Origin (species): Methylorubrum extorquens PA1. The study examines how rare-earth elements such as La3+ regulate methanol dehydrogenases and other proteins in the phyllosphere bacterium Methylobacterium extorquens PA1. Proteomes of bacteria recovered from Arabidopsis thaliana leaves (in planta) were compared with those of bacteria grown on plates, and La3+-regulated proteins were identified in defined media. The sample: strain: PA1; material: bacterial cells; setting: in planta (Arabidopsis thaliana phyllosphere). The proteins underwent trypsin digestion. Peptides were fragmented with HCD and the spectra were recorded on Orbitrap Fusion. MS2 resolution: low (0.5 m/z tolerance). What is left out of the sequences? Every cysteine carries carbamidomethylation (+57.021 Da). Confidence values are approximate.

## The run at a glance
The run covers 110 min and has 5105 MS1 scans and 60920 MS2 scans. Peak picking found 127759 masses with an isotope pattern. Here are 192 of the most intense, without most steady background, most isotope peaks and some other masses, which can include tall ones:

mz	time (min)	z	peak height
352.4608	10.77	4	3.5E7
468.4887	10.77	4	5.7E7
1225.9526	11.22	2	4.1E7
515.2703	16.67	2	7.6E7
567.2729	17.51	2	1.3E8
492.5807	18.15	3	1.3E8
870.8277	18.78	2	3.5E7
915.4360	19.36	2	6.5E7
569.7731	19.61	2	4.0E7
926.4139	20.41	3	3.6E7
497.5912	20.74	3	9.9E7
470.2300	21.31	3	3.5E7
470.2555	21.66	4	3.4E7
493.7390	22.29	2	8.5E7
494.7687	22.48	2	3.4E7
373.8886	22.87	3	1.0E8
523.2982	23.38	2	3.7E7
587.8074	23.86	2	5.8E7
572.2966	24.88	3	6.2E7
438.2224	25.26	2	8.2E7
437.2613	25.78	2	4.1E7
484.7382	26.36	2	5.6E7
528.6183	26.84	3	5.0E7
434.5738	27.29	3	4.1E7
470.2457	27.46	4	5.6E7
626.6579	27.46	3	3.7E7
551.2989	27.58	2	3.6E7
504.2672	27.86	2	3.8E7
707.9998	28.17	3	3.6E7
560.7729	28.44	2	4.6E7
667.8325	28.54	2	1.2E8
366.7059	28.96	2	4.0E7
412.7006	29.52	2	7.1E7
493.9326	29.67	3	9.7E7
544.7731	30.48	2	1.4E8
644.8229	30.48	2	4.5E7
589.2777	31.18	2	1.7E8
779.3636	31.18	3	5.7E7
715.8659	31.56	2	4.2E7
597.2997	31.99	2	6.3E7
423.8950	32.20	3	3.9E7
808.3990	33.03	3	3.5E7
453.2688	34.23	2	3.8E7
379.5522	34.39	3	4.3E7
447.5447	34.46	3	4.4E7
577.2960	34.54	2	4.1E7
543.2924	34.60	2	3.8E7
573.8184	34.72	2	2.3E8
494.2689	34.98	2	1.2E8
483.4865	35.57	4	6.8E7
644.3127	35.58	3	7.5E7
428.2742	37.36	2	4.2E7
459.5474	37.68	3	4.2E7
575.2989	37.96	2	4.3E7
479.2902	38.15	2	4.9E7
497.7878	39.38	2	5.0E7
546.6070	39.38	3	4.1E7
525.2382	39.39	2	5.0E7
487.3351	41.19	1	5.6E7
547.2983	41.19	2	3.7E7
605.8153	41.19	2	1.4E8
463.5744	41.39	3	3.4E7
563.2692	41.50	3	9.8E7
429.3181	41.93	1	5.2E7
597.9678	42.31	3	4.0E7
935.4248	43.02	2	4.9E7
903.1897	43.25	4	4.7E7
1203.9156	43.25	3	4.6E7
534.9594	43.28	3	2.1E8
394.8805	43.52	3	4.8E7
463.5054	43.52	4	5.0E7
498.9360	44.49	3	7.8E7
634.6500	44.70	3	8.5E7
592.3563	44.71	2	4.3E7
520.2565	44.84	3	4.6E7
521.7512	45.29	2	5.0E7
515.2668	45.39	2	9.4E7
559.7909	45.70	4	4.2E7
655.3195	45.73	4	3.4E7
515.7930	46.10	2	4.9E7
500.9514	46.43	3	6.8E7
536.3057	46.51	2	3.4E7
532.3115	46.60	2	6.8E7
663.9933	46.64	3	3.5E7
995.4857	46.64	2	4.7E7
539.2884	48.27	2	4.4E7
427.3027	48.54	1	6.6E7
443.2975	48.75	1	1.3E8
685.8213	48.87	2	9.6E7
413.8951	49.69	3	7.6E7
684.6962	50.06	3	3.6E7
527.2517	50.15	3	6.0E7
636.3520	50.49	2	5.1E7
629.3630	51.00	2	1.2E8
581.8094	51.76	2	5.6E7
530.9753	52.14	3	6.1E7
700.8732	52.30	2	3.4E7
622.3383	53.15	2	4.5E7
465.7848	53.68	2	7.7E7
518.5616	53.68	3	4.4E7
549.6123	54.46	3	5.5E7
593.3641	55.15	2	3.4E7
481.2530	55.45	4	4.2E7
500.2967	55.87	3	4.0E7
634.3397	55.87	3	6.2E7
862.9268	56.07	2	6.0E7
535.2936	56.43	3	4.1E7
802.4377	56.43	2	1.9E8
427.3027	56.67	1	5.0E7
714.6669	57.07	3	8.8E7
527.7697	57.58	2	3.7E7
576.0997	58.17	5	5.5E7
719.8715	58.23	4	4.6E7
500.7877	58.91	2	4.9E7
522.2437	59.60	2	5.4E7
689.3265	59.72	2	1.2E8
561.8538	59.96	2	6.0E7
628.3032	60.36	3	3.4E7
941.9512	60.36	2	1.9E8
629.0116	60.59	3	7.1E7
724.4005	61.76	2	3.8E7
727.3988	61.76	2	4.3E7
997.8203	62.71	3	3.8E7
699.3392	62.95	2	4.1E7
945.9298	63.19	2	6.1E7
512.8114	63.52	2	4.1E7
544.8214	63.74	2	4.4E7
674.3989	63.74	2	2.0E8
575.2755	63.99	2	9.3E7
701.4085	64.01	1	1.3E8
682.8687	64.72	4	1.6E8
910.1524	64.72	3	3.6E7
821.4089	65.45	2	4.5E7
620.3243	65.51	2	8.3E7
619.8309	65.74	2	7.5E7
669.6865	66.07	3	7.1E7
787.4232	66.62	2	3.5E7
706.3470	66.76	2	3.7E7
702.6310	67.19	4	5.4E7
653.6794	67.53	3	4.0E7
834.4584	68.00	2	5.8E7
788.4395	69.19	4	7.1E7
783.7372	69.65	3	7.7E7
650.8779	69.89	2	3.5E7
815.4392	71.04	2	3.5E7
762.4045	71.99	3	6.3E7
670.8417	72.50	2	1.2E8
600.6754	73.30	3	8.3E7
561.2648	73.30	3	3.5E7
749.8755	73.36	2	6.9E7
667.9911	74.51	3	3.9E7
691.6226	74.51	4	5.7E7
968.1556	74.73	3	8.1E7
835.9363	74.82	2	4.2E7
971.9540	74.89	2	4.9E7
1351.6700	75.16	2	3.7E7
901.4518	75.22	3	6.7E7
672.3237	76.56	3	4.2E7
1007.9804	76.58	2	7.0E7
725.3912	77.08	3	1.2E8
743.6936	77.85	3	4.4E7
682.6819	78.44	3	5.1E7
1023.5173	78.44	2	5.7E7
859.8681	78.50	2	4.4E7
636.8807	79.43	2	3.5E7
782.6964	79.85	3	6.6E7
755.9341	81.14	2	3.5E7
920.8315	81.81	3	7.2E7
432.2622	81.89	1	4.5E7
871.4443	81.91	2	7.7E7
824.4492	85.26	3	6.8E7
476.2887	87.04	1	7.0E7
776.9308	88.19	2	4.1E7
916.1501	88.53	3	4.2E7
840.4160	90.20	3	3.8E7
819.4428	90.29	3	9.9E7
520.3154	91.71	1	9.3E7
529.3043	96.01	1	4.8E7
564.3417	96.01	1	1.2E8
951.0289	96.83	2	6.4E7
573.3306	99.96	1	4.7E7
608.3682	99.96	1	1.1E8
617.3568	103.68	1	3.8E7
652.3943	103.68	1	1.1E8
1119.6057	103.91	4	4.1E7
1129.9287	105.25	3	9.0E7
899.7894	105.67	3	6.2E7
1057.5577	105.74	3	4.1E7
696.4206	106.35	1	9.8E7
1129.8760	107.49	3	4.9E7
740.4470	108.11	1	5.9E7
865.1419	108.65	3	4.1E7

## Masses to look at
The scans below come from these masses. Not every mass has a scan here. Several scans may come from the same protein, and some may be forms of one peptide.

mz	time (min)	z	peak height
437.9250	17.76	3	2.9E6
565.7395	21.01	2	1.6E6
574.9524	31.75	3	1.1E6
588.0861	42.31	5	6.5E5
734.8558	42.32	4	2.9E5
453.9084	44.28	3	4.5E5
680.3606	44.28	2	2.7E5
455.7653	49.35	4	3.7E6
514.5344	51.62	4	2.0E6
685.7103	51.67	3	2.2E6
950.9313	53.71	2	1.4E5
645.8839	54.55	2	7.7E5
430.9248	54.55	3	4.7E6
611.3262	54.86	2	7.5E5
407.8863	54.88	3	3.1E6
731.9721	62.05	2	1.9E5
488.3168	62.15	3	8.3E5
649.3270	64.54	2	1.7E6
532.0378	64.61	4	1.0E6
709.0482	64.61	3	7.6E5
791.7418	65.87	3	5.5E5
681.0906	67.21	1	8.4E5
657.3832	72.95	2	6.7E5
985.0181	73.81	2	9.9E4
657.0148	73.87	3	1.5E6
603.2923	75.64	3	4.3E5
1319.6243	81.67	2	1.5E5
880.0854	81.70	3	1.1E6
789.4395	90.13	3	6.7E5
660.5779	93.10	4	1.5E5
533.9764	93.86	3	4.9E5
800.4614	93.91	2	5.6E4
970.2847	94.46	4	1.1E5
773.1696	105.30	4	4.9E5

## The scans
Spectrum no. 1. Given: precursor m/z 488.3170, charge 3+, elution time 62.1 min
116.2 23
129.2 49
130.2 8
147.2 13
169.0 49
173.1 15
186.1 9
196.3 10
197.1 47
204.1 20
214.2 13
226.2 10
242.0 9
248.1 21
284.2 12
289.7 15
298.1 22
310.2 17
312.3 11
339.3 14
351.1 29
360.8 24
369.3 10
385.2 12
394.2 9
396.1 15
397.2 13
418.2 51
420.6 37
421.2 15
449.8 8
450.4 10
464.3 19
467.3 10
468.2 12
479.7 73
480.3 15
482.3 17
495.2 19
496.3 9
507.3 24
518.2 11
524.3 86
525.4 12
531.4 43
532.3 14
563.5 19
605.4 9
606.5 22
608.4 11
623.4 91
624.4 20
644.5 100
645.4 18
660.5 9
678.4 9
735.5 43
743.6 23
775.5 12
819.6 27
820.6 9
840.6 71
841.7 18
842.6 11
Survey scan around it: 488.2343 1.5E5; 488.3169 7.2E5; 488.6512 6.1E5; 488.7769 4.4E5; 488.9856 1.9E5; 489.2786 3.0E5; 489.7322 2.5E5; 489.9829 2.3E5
Top hit: KPIQGVPVLLGITK 99%
Peak annotations: {"644.5": "y6", "623.4": "b6", "524.3": "b5", "840.6": "y8", "418.2": "y4", "129.2": "y1-H2O", "531.4": "y5", "420.6": "y8²⁺", "819.6": "b8", "507.3": "b5-NH3", "360.8": "b7²⁺", "743.6": "y7", "248.1": "y2", "624.4": "b6 iso1", "645.4": "y6 iso1", "841.7": "y8 iso1", "532.3": "y5 iso1", "339.3": "b3", "147.2": "y1", "525.4": "b5 iso1", "312.3": "b6²⁺", "608.4": "b12²⁺", "226.2": "b2", "467.3": "b4", "820.6": "b8 iso1"}

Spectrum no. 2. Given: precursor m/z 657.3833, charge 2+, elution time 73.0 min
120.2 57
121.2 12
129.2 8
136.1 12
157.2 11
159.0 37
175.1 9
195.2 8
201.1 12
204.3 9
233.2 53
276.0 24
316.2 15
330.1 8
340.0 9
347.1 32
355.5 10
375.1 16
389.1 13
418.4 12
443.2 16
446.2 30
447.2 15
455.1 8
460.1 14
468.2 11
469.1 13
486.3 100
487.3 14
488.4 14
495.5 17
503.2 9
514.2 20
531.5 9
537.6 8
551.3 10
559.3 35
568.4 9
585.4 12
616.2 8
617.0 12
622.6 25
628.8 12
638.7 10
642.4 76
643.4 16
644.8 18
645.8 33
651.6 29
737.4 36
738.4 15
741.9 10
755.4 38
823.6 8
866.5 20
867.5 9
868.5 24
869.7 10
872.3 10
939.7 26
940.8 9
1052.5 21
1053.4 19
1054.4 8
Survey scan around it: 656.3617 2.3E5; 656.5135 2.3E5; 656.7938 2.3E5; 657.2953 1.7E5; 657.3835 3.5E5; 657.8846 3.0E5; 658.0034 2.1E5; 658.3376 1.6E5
Top hit: AGFVALIGVPNAGK 99%
Peak annotations: {"486.3": "y5", "642.4": "y7", "120.2": "imm(F)", "755.4": "y8", "559.3": "b6", "347.1": "a4", "446.2": "b5", "939.7": "y10", "276.0": "b3", "868.5": "y9", "643.4": "y7 iso1", "375.1": "b4", "487.3": "y5 iso1", "389.1": "y4", "585.4": "y6", "468.2": "y5-H2O", "869.7": "y9 iso1", "204.3": "y2", "940.8": "y10 iso1"}

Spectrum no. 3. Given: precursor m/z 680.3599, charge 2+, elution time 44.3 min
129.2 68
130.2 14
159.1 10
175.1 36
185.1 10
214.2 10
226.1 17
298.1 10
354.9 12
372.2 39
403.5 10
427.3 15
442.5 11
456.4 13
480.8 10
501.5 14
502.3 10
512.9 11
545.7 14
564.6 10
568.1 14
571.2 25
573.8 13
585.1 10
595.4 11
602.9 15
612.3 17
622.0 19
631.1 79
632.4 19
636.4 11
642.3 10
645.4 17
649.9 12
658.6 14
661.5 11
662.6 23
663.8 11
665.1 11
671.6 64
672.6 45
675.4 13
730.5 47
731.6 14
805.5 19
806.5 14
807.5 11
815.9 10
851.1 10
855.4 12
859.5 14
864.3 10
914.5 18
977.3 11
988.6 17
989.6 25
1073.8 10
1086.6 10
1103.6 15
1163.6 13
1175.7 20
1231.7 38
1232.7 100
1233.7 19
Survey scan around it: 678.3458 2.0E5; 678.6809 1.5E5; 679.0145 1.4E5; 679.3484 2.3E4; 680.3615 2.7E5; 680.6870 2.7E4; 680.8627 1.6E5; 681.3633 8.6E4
Top hit: KGADEEVETILR 99%
Peak annotations: {"671.6": "parent-H2O²⁺", "730.5": "y6", "372.2": "b4", "1231.7": "y11", "175.1": "y1", "988.6": "y8", "612.3": "b6-H2O", "1103.6": "y9", "731.6": "y6 iso1", "859.5": "y7", "1086.6": "y9-NH3"}

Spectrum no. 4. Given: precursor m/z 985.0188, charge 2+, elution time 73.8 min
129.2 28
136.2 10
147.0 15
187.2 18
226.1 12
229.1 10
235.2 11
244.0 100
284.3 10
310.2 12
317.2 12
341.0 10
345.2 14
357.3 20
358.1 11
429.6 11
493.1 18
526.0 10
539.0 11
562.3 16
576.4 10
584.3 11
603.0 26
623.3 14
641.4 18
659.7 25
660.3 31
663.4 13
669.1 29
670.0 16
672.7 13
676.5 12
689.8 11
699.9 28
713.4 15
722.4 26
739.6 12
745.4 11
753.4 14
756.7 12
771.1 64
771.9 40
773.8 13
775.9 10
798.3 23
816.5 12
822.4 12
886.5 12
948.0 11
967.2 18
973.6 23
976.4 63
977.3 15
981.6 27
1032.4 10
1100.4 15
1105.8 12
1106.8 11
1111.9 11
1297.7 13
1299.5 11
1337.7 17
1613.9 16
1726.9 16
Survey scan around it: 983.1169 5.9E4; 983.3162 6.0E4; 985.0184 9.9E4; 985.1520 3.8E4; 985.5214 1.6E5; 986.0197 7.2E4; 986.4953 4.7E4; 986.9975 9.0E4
Top hit: LTLTPHDGSDAVEYLIPK 90%
Peak annotations: {"244.0": "y2", "771.1": "y14²⁺", "976.4": "parent-H2O²⁺", "669.1": "b13²⁺", "129.2": "y1-H2O", "722.4": "y13²⁺", "357.3": "y3", "187.2": "a2", "147.0": "y1", "663.4": "b6", "310.2": "b3-H2O", "226.1": "y2-H2O", "745.4": "y6-NH3", "136.2": "imm(Y)"}

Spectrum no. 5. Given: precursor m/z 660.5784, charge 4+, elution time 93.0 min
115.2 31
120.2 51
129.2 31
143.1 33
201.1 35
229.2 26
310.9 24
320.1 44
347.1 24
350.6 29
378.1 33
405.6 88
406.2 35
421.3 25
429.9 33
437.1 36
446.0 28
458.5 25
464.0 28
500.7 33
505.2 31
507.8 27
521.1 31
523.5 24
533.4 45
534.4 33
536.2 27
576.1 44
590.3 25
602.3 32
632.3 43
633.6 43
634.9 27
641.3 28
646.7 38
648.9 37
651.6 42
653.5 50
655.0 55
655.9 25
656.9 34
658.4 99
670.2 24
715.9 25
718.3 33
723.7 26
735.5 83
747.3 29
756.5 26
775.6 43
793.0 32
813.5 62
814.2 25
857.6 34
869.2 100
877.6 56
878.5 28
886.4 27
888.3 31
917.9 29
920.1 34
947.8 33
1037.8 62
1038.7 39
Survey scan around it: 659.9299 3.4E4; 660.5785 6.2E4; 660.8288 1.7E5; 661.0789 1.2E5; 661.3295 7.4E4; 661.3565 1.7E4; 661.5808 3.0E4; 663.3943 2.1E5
Top hit: ADDKNNPMQGVFGDIGQLEHALAAK 90%
Peak annotations: {"658.4": "b6", "735.5": "y14²⁺", "1037.8": "y10", "813.5": "y16²⁺", "877.6": "y17²⁺", "120.2": "imm(F)", "633.6": "y12²⁺", "1038.7": "y10 iso1", "641.3": "b6-NH3", "536.2": "b10²⁺", "886.4": "b8", "507.8": "b9²⁺"}

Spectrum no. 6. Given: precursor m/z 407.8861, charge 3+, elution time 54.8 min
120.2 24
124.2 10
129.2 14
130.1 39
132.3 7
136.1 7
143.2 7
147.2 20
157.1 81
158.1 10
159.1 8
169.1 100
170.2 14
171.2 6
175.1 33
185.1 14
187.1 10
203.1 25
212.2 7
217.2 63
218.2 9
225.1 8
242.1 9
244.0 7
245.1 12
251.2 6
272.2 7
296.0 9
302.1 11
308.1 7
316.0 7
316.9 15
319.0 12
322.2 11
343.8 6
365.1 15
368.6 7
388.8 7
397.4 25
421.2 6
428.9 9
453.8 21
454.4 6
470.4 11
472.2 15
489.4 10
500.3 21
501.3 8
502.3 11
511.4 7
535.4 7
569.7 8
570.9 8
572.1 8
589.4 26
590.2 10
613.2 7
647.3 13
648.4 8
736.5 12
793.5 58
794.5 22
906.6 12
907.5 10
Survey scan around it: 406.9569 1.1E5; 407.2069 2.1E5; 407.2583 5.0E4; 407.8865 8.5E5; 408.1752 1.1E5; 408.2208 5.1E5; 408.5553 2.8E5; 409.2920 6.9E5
Top hit: IMALGFSHAFK 99%
Peak annotations: {"217.2": "a2", "793.5": "y7", "130.1": "y1-NH3", "589.4": "y5", "397.4": "y7²⁺", "120.2": "imm(F)", "794.5": "y7 iso1", "453.8": "y8²⁺", "147.2": "y1", "245.1": "b2", "906.6": "y8", "736.5": "y6", "502.3": "y4", "590.2": "y5 iso1", "489.4": "y9²⁺", "368.6": "y6²⁺"}

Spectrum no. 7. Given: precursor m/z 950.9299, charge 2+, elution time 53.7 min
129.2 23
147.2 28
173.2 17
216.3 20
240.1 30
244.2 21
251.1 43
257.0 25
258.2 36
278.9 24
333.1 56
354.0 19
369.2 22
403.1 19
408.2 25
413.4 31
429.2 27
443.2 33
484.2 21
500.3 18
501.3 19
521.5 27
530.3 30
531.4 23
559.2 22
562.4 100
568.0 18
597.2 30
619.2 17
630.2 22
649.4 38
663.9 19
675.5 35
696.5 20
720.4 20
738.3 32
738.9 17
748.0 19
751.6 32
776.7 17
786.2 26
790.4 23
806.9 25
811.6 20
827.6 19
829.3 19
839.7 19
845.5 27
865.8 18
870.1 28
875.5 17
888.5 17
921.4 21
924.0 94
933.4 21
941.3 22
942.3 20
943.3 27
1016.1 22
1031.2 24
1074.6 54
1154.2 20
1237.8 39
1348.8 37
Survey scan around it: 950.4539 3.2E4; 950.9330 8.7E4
Top hit: DYEQQYNDGLITQGEK 99%
Peak annotations: {"562.4": "y5", "333.1": "y3", "1074.6": "y10", "251.1": "a2", "1237.8": "y11", "675.5": "y6", "147.2": "y1", "845.5": "y8", "408.2": "b3", "129.2": "y1-H2O", "827.6": "y8-H2O or b6"}

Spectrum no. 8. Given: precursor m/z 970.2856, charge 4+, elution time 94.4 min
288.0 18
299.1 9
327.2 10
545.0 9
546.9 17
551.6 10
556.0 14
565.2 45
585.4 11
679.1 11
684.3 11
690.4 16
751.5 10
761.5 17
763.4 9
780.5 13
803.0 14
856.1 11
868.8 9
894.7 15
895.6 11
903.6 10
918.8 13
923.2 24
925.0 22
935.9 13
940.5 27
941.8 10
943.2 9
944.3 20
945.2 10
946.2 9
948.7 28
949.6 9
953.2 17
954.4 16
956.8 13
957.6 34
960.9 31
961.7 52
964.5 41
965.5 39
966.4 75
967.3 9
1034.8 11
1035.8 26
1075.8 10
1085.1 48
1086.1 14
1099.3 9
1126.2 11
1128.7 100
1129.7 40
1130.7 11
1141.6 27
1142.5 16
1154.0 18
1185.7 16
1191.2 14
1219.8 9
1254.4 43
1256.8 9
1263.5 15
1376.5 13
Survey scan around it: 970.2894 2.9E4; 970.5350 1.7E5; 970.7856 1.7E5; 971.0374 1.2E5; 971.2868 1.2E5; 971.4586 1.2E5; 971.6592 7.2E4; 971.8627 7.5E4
Top hit: VLTEAAVN[Deamidated]GKVDTLDGLKENVIVGSLIPAGTGSLAADIR 40% or VLTEAAVNGKVDTLDGLKEN[Deamidated]VIVGSLIPAGTGSLAADIR 25%
The fragments leave the site open.
Peak annotations (top candidate): {"1128.7": "y12", "1129.7": "y12 iso1", "960.9": "y10", "1141.6": "b22²⁺", "761.5": "b22³⁺", "585.4": "b6", "684.3": "b7", "856.1": "y18²⁺", "1075.8": "b21-H2O²⁺", "903.6": "y9"}

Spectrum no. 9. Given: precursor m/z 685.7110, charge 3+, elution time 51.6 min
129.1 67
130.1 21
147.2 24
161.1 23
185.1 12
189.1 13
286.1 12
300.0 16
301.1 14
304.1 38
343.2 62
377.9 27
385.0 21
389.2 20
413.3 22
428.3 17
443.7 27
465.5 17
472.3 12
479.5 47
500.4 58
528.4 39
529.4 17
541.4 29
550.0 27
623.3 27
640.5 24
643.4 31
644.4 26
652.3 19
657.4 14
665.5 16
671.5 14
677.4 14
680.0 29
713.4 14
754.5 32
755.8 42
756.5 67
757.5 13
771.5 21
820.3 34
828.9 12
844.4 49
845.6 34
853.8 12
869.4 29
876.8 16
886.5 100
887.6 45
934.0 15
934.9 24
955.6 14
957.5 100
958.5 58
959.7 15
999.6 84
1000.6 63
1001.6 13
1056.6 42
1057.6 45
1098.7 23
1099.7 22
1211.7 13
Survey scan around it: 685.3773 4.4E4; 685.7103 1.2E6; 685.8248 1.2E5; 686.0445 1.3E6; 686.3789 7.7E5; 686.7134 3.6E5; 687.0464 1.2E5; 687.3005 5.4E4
Top hit: TSDLKPAMLVLDQDGKPVK 99%
Peak annotations: {"886.5": "y8", "957.5": "b9", "999.6": "y9", "129.1": "y1-H2O", "1000.6": "y9 iso1", "343.2": "y3", "500.4": "y9²⁺", "958.5": "b9 iso1", "844.4": "b8", "479.5": "b9²⁺", "887.6": "y8 iso1", "755.8": "y14²⁺", "1056.6": "b10", "528.4": "y5", "304.1": "b3", "845.6": "b8 iso1", "820.3": "y15²⁺", "754.5": "y7-NH3", "643.4": "y6", "680.0": "parent-H2O³⁺", "869.4": "y8-NH3", "623.3": "y17³⁺", "443.7": "y8²⁺", "550.0": "y10²⁺", "147.2": "y1", "1098.7": "y10", "161.1": "a2", "771.5": "y7", "389.2": "a4", "652.3": "y18³⁺", "529.4": "y5 iso1", "876.8": "y16²⁺", "934.0": "y17²⁺", "713.4": "b7", "189.1": "b2", "1211.7": "y11", "286.1": "b3-H2O"}

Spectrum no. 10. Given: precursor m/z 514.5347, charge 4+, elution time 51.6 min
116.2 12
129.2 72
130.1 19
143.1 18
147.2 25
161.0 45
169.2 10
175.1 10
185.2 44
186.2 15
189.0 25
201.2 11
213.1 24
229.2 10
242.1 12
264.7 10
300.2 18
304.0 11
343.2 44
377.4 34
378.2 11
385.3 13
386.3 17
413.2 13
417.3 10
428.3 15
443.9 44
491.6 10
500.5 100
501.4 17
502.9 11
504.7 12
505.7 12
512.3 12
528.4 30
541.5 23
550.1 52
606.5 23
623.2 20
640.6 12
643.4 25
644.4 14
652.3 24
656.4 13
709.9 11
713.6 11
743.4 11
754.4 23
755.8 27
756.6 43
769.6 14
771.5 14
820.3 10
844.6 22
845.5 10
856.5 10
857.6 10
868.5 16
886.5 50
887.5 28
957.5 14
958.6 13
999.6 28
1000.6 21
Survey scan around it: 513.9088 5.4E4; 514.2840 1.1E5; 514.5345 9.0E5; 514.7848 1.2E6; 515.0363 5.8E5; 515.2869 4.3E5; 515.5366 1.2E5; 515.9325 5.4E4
Same neutral mass as scan 9, at another charge and at about the same time. Recurring here: that scan's y6, y7, y8, y8²⁺, y9, y9²⁺, y10²⁺ and y15²⁺.
Top hit: TSDLKPAMLVLDQDGKPVK 99%
Peak annotations: {"500.5": "y9²⁺", "129.2": "y1-H2O", "550.1": "y10²⁺", "886.5": "y8", "161.0": "a2", "343.2": "y3", "443.9": "y8²⁺", "528.4": "y5", "999.6": "y9", "887.5": "y8 iso1", "147.2": "y1", "189.0": "b2", "643.4": "y6", "754.4": "y7-NH3", "606.5": "y11²⁺", "844.6": "b8", "1000.6": "y9 iso1", "386.3": "y7²⁺", "868.5": "y8-H2O", "771.5": "y7", "957.5": "b9", "417.3": "b4", "845.5": "b8 iso1", "820.3": "y15²⁺", "229.2": "y2-NH3"}

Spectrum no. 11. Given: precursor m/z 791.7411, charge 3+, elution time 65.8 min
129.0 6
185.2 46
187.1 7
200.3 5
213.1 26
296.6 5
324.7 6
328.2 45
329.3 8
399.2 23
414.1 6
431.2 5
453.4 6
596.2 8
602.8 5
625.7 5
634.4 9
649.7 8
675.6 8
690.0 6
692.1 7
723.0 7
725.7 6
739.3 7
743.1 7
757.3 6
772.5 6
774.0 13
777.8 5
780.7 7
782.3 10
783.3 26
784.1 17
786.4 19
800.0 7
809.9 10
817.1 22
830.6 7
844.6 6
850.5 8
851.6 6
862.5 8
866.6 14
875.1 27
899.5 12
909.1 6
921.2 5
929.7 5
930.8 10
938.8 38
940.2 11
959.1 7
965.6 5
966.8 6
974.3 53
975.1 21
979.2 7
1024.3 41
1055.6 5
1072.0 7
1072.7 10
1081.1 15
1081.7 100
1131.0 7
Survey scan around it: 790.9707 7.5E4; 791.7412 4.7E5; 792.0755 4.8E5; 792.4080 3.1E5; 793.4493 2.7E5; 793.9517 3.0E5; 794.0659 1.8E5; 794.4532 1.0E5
Top hit: LVDVAQDAVIREVDCGTTNGIK 99%
Peak annotations: {"974.3": "y18²⁺", "185.2": "a2", "328.2": "b3", "938.8": "y17²⁺", "213.1": "b2", "399.2": "a4", "817.1": "y15²⁺", "1081.1": "y20²⁺", "850.5": "y8", "129.0": "y1-H2O", "851.6": "y8 iso1", "431.2": "y4"}

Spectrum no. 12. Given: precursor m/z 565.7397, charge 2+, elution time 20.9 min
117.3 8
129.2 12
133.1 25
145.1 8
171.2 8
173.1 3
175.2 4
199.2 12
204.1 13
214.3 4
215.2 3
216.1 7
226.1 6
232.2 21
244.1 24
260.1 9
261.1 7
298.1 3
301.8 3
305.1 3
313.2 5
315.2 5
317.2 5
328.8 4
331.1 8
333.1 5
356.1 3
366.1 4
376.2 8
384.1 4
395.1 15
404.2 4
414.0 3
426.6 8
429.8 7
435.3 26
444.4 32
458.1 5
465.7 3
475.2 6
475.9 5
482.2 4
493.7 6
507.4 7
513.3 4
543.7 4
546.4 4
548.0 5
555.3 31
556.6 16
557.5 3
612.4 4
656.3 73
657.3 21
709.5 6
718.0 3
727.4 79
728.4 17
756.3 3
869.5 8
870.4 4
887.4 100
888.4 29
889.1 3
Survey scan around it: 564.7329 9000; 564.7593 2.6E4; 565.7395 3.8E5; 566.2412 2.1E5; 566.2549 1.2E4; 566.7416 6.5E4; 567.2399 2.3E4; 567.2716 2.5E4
Top hit: SGVCATCYGR 99%
Peak annotations: {"887.4": "y7", "727.4": "y6", "656.3": "y5", "444.4": "y7²⁺", "555.3": "y4", "888.4": "y7 iso1", "435.3": "y7-H2O²⁺", "244.1": "b3", "232.2": "y2", "657.3": "y5 iso1", "728.4": "y6 iso1", "395.1": "y3", "145.1": "b2", "376.2": "a4", "493.7": "y8²⁺", "226.1": "b3-H2O", "475.2": "b5", "175.2": "y1", "404.2": "b4", "328.8": "y5²⁺"}

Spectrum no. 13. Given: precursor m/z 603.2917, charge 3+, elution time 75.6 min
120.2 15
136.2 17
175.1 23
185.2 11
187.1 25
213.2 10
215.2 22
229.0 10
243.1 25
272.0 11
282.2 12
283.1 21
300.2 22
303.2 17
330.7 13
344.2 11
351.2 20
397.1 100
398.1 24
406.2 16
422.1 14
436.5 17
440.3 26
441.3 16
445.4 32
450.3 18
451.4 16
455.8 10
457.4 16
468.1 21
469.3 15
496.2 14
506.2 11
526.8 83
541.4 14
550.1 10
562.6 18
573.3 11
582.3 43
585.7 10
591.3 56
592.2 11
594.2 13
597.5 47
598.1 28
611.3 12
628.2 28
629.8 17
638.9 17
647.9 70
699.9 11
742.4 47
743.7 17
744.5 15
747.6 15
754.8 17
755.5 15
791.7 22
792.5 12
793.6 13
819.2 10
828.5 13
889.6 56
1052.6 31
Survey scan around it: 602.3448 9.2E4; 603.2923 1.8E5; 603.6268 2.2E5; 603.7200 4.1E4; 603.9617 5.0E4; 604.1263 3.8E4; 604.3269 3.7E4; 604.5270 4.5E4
Top hit: EGLDVLEYFNSTHGAR 99%
Peak annotations: {"397.1": "b4-H2O", "526.8": "y9²⁺", "647.9": "y11²⁺", "889.6": "y8", "742.4": "y7", "597.5": "parent-H2O³⁺", "445.4": "y8²⁺", "1052.6": "y9", "628.2": "y6", "440.3": "y4", "187.1": "b2", "398.1": "b4-H2O iso1", "175.1": "y1", "300.2": "b3", "136.2": "imm(Y)", "754.8": "y13²⁺", "303.2": "y3", "120.2": "imm(F)", "541.4": "y5", "496.2": "b5-H2O", "611.3": "y6-NH3", "282.2": "b3-H2O"}

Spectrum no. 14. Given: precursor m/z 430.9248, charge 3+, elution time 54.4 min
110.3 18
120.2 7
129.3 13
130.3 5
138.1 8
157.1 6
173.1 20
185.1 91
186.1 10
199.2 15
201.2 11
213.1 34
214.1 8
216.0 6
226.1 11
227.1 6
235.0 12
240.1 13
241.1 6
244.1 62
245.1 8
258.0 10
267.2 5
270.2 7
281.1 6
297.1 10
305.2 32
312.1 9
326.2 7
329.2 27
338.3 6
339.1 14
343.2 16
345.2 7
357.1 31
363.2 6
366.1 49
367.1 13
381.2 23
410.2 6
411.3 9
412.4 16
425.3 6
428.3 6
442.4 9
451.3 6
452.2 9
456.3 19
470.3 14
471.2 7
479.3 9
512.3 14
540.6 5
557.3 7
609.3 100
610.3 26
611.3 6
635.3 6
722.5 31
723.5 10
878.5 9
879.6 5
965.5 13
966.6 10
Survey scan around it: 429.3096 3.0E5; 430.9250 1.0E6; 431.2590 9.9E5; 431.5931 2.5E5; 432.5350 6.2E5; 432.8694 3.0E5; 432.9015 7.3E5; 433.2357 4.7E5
Top hit: VILSGVLPMHPK 99%
Peak annotations: {"609.3": "y5", "185.1": "a2", "244.1": "y2", "213.1": "b2", "305.2": "y5²⁺", "722.5": "y6", "610.3": "y5 iso1", "381.2": "y3", "470.3": "b5", "512.3": "y4", "965.5": "y9", "226.1": "y2-H2O", "723.5": "y6 iso1", "966.6": "y9 iso1", "878.5": "y8", "411.3": "y7²⁺", "452.2": "b5-H2O", "326.2": "b3", "363.2": "y3-H2O", "879.6": "y8 iso1"}

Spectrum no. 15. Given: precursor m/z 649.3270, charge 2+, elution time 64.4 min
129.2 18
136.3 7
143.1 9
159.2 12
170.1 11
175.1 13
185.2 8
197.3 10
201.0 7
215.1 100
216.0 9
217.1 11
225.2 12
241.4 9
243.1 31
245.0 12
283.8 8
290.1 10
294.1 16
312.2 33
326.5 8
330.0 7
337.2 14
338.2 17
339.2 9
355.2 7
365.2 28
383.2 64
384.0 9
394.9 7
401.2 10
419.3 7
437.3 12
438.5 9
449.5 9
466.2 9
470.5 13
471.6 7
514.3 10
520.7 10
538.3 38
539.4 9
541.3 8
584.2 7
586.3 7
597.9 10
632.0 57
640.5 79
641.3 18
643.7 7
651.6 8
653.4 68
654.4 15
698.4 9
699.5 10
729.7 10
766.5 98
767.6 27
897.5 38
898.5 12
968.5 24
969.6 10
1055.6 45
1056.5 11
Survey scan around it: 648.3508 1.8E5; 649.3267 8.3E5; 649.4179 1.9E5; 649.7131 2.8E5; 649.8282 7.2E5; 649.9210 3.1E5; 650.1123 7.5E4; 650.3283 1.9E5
Top hit: EISAMIDTVYR 99%
Peak annotations: {"215.1": "a2", "766.5": "y6", "640.5": "parent-H2O²⁺", "653.4": "y5", "383.2": "b4-H2O", "1055.6": "y9", "897.5": "y7", "538.3": "y4", "312.2": "b3-H2O", "243.1": "b2", "767.6": "y6 iso1", "968.5": "y8", "338.2": "y2", "654.4": "y5 iso1", "175.1": "y1", "225.2": "b2-H2O", "898.5": "y7 iso1", "437.3": "y3", "1056.5": "y9 iso1", "969.6": "y8 iso1", "401.2": "b4", "514.3": "b5-H2O", "539.4": "y4 iso1", "449.5": "y7²⁺", "384.0": "b4-H2O iso1", "136.3": "imm(Y)", "419.3": "y3-H2O"}

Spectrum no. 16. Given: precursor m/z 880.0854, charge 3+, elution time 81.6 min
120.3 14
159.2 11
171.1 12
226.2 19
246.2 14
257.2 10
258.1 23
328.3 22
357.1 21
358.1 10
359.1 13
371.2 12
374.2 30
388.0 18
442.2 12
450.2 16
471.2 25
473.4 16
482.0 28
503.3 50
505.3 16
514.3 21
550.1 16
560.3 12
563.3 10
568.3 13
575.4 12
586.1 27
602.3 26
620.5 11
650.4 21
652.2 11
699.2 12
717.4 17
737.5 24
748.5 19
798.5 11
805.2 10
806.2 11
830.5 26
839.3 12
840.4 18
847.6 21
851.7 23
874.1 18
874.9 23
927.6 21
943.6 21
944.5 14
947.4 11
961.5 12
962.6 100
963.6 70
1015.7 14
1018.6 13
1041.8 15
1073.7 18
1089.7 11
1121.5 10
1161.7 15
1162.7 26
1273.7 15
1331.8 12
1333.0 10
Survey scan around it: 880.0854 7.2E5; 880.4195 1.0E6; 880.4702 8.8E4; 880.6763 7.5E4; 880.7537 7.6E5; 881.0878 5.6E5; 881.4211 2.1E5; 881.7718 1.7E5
Top hit: MNQEVMNLFNQQAQPQSFDQIK 99%
Peak annotations: {"962.6": "y8", "963.6": "y8 iso1", "503.3": "y4", "374.2": "b3", "482.0": "y8²⁺", "602.3": "b5", "737.5": "y6", "650.4": "y5", "874.1": "parent-H2O³⁺", "1161.7": "y10", "246.2": "b2", "120.3": "imm(F)"}

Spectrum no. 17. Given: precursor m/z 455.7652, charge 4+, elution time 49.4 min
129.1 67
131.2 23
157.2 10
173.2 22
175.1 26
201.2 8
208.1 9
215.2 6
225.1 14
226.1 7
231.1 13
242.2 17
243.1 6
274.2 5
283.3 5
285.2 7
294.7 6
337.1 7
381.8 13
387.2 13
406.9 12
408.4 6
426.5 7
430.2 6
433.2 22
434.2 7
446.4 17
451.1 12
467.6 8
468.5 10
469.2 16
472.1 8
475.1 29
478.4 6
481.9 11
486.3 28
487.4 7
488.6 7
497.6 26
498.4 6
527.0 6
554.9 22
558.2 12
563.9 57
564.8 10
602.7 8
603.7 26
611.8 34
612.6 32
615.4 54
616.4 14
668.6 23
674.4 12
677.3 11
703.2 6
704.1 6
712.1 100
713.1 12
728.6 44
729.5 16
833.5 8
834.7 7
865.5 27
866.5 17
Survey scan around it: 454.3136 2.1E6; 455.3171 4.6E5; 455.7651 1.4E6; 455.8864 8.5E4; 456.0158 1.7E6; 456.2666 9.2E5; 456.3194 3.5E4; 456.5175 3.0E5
Top hit: LQGVSINDKHIEVIVR 99%
Peak annotations: {"712.1": "y12²⁺", "615.4": "y5", "728.6": "y6", "611.8": "y10²⁺", "486.3": "y4", "865.5": "y7", "497.6": "y8²⁺", "175.1": "y1", "668.6": "y11²⁺", "554.9": "y9²⁺", "433.2": "y7²⁺", "866.5": "y7 iso1", "242.2": "b2", "729.5": "y6 iso1", "225.1": "b2-NH3", "616.4": "y5 iso1", "387.2": "y3", "487.4": "y4 iso1", "478.4": "b9²⁺", "274.2": "y2"}

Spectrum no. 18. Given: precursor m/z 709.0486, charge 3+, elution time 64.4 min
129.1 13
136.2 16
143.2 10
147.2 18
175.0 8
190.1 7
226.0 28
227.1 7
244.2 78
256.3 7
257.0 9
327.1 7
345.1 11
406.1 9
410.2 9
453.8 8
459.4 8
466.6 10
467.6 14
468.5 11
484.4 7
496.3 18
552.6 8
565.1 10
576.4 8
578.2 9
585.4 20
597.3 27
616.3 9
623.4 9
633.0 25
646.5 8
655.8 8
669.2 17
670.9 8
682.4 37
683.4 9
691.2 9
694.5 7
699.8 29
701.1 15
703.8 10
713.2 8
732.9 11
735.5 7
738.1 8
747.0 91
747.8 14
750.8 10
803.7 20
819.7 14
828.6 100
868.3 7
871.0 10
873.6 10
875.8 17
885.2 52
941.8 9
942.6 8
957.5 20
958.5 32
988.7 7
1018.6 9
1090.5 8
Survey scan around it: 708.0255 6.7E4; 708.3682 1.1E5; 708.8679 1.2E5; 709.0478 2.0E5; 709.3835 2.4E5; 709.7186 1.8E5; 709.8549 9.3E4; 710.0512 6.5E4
Relative to scan 4, this peptide measures about 156.10 Da heavier. Recurring here: scan 4's y1 and y2. Shifted by that mass, divided by the ion's charge: scan 4's b13²⁺ to 747.0 (b14²⁺ here).
Top hit: RLTLTPHDGSDAVEYLIPK 99%
Peak annotations: {"828.6": "b15²⁺", "747.0": "b14²⁺", "244.2": "y2", "885.2": "b16²⁺", "682.4": "b6 or b13²⁺", "597.3": "b11²⁺", "633.0": "b12²⁺", "585.4": "b5", "496.3": "b9²⁺", "147.2": "y1", "136.2": "imm(Y)", "819.7": "b7 or b15-H2O²⁺", "129.1": "a1 or y1-H2O", "616.3": "y5-NH3", "410.2": "b7²⁺", "941.8": "b17²⁺", "738.1": "b14-H2O²⁺", "484.4": "b4"}

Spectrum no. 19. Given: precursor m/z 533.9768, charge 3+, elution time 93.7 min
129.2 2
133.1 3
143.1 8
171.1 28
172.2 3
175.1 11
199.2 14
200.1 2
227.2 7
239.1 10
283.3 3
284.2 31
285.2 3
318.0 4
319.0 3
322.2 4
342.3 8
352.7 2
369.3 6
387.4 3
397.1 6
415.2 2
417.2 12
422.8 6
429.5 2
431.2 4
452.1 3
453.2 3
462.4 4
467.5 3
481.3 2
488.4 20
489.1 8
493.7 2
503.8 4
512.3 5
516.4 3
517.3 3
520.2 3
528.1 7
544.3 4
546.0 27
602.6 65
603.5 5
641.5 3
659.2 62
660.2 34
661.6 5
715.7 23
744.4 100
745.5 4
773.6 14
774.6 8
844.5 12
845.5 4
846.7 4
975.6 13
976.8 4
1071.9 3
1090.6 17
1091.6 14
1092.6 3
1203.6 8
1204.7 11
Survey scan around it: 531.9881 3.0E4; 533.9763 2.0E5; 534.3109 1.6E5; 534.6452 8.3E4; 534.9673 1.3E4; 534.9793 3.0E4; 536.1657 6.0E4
Top hit: IGLLLDMALKDLER 99%
Peak annotations: {"602.6": "y10²⁺", "659.2": "y11²⁺", "284.2": "b3", "171.1": "b2", "546.0": "y9²⁺", "715.7": "y12²⁺", "488.4": "y8²⁺", "1090.6": "y9", "199.2": "b4²⁺", "773.6": "y6", "1091.6": "y9 iso1", "975.6": "y8", "417.2": "y3", "844.5": "y7", "175.1": "y1", "1203.6": "y10", "774.6": "y6 iso1", "143.1": "a2", "422.8": "y7²⁺", "845.5": "y7 iso1", "976.8": "y8 iso1"}

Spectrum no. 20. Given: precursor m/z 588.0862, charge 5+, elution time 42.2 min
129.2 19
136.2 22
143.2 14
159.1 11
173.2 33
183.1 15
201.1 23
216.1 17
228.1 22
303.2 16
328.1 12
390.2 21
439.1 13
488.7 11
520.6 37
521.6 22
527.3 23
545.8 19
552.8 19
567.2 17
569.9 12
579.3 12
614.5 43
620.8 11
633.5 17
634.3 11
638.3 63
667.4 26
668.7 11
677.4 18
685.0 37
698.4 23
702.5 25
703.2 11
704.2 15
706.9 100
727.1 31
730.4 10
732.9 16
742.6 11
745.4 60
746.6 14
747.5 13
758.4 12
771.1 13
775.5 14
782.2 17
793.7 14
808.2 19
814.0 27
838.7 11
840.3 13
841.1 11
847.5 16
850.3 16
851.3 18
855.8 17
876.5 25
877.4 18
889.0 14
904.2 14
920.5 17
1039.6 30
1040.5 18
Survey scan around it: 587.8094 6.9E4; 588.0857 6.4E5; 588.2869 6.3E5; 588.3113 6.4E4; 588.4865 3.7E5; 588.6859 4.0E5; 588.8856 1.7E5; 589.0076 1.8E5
Top hit: ISAVQKDENGADKQVNSIYMMSHSGAR 99%
Peak annotations: {"745.4": "y7", "614.5": "y6", "520.6": "y9²⁺", "173.2": "a2", "727.1": "y13²⁺", "1039.6": "y9", "876.5": "y8", "527.3": "y5", "201.1": "b2", "136.2": "imm(Y)", "390.2": "y4", "1040.5": "y9 iso1", "677.4": "y12²⁺", "877.4": "y8 iso1", "303.2": "y3", "746.6": "y7 iso1"}

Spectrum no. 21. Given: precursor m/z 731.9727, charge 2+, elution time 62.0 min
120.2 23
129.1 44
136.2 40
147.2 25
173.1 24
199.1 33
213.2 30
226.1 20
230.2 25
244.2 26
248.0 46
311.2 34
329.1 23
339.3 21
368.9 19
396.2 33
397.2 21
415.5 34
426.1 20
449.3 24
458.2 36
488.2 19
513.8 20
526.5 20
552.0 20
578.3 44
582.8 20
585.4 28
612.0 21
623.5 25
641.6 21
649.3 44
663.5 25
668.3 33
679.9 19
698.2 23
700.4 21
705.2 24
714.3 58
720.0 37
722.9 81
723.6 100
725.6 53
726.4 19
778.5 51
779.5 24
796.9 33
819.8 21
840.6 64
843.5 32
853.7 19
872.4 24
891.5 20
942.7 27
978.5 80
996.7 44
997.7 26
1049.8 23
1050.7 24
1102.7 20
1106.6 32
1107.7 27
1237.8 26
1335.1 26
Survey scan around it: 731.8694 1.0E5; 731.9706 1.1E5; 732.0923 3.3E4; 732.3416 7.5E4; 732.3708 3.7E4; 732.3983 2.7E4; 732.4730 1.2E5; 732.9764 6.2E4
The same neutral mass as scan 1, at another charge and at about the same time. Recurring here: that scan's b2, b3, b6, y1, y2 and y8.
Top hit: KPIQGVPVLLGITK 99%
Peak annotations: {"722.9": "parent-H2O²⁺", "840.6": "y8", "248.0": "y2", "996.7": "y10", "129.1": "y1-H2O", "311.2": "a3", "668.3": "y13²⁺", "1237.8": "y12", "997.7": "y10 iso1", "230.2": "y2-H2O", "147.2": "y1", "623.5": "b6", "449.3": "b4-H2O", "339.3": "b3", "226.1": "b2", "1102.7": "b11", "552.0": "b11²⁺"}

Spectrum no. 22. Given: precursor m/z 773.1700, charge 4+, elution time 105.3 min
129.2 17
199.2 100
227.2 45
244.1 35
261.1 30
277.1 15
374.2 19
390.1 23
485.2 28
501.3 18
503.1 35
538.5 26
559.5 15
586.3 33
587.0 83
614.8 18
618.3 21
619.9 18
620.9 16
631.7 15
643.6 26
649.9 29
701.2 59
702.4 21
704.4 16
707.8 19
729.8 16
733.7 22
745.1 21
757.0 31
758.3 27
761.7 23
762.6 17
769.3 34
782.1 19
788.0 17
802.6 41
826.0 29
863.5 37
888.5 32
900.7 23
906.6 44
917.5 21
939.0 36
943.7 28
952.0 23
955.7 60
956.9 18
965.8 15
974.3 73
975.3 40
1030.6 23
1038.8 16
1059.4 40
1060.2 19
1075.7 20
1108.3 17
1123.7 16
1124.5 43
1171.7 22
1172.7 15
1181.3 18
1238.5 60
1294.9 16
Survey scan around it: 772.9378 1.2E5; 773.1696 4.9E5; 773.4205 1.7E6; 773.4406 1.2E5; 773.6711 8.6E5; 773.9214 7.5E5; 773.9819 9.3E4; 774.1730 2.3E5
Top hit: ILM[Oxidation]ELDLEGIATSLKEEIATTTSELKPK 99%
Peak annotations: {"199.2": "a2", "974.3": "y18²⁺", "1238.5": "b23²⁺", "701.2": "y6", "227.2": "b2", "802.6": "y7", "1059.4": "y20²⁺", "863.5": "y24³⁺", "503.1": "b4", "244.1": "y2", "649.9": "y18³⁺", "485.2": "y4", "758.3": "b14²⁺", "538.5": "y10²⁺", "1030.6": "y19²⁺", "952.0": "b17²⁺", "702.4": "y6 iso1", "1075.7": "y10", "374.2": "b3", "788.0": "y14²⁺", "1123.7": "y21²⁺"}

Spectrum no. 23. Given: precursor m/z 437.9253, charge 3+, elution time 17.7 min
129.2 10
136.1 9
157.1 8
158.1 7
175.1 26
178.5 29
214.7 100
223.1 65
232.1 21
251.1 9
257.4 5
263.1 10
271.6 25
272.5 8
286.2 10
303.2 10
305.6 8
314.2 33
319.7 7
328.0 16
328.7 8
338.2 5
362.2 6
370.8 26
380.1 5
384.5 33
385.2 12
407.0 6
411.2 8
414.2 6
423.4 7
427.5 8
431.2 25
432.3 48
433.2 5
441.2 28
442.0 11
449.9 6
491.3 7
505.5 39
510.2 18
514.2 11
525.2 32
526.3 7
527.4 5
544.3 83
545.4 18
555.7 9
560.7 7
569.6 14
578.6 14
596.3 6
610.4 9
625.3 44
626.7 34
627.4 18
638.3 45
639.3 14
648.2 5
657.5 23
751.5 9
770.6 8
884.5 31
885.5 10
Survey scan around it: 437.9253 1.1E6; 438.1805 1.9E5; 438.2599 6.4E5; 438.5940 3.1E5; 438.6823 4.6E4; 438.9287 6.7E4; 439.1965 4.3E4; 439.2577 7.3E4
Top hit: RRDNLILQQR 99%
Peak annotations: {"214.7": "b3²⁺", "544.3": "y4", "505.5": "b8²⁺", "384.5": "b6²⁺", "525.2": "b4-NH3", "884.5": "y7", "441.2": "b7²⁺", "175.1": "y1", "431.2": "y3", "271.6": "b4²⁺", "657.5": "y5", "545.4": "y4 iso1", "578.6": "y9²⁺", "569.6": "b9²⁺ or y9-H2O²⁺", "885.5": "y7 iso1", "286.2": "y2-NH3", "303.2": "y2", "751.5": "b6-NH3", "770.6": "y6", "411.2": "b3-NH3", "491.3": "y8-H2O²⁺", "414.2": "y3-NH3"}

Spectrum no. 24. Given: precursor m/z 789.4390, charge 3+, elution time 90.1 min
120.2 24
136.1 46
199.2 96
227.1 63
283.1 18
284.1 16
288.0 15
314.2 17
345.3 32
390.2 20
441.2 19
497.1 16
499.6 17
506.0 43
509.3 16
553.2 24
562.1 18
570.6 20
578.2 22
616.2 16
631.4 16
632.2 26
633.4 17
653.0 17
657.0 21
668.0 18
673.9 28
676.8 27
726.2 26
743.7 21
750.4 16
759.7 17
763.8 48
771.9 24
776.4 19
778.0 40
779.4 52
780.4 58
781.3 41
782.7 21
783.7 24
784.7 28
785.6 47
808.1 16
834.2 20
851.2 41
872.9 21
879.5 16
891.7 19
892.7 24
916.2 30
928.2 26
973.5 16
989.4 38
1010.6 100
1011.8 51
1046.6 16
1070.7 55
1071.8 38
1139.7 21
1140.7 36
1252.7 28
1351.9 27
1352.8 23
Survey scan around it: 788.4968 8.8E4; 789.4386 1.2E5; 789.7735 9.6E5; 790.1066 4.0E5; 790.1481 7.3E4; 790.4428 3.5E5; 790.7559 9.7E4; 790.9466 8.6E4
Top hit: ILYFESYVVIEPGLTPLKER 90%
Peak annotations: {"1010.6": "y9", "199.2": "a2", "227.1": "b2", "1070.7": "y18²⁺", "1011.8": "y9 iso1", "136.1": "imm(Y)", "506.0": "y9²⁺", "851.2": "y15²⁺", "989.4": "y17²⁺", "1252.7": "y11", "676.8": "y12²⁺", "1351.9": "y12", "726.2": "y13²⁺", "783.7": "parent-H2O³⁺", "120.2": "imm(F)", "1352.8": "y12 iso1", "1139.7": "y10", "390.2": "b3", "570.6": "y10²⁺", "509.3": "a4"}

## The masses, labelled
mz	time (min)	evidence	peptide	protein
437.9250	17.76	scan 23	RRDNLILQQR	rpoC
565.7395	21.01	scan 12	SGVCATCYGR	rpoC
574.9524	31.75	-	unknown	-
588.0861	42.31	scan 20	ISAVQKDENGADKQVNSIYMMSHSGAR	rpoC
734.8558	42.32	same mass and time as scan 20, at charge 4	ISAVQKDENGADKQVNSIYMMSHSGAR	rpoC
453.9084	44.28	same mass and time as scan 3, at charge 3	KGADEEVETILR	era
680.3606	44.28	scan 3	KGADEEVETILR	era
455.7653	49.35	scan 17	LQGVSINDKHIEVIVR	rpoC
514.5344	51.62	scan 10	TSDLKPAMLVLDQDGKPVK	rpoC
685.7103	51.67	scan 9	TSDLKPAMLVLDQDGKPVK	rpoC
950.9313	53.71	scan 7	DYEQQYNDGLITQGEK	rpoC
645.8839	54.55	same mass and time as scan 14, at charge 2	VILSGVLPMHPK	rpoC
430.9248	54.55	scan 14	VILSGVLPMHPK	rpoC
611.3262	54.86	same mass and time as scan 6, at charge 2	IMALGFSHAFK	rpoC
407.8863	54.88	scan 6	IMALGFSHAFK	rpoC
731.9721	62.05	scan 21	KPIQGVPVLLGITK	rpoC
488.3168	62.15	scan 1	KPIQGVPVLLGITK	rpoC
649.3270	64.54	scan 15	EISAMIDTVYR	rpoC
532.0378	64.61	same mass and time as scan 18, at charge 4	RLTLTPHDGSDAVEYLIPK	rpoC
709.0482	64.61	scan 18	RLTLTPHDGSDAVEYLIPK	rpoC
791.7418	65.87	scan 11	LVDVAQDAVIREVDCGTTNGIK	rpoC
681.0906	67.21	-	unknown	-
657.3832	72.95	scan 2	AGFVALIGVPNAGK	era
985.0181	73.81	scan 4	LTLTPHDGSDAVEYLIPK	rpoC
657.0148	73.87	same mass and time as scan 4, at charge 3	LTLTPHDGSDAVEYLIPK	rpoC
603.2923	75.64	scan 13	EGLDVLEYFNSTHGAR	rpoC
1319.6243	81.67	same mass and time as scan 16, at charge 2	MNQEVMNLFNQQAQPQSFDQIK	rpoC
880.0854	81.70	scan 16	MNQEVMNLFNQQAQPQSFDQIK	rpoC
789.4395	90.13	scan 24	ILYFESYVVIEPGLTPLKER	rpoC
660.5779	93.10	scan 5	ADDKNNPMQGVFGDIGQLEHALAAK	rpoC
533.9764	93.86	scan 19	IGLLLDMALKDLER	rpoC
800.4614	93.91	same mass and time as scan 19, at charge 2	IGLLLDMALKDLER	rpoC
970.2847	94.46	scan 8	VLTEAAVN[Deamidated]GKVDTLDGLKENVIVGSLIPAGTGSLAADIR (only a guess)	rpoC, if the peptide is right
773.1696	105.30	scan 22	ILM[Oxidation]ELDLEGIATSLKEEIATTTSELKPK	rpoC

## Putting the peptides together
- Scans 1, 4, 5, 6, 7, 9, 10, 11, 12, 13, 14, 15, 16, 17, 18, 19, 20, 21, 22, 23 and 24: 19 peptides of DNA-directed RNA polymerase subunit beta' (rpoC, A9W8N9, Methylorubrum extorquens). These scans cover residues 1-22, 125-158, 190-217, 528-552, 585-596, 610-620, 634-644, 673-688, 711-737, 771-786, 806-827, 897-906, 1074-1092, 1176-1194, 1245-1260, 1300-1313 and 1376-1385 of its 1405 residues. Scan 8 may belong here too.
- Scans 2 and 3: 2 peptides of GTPase Era (era, A0AAX3WLM6, Methylorubrum extorquens). These scans cover residues 33-46 and 124-135 of its 326 residues.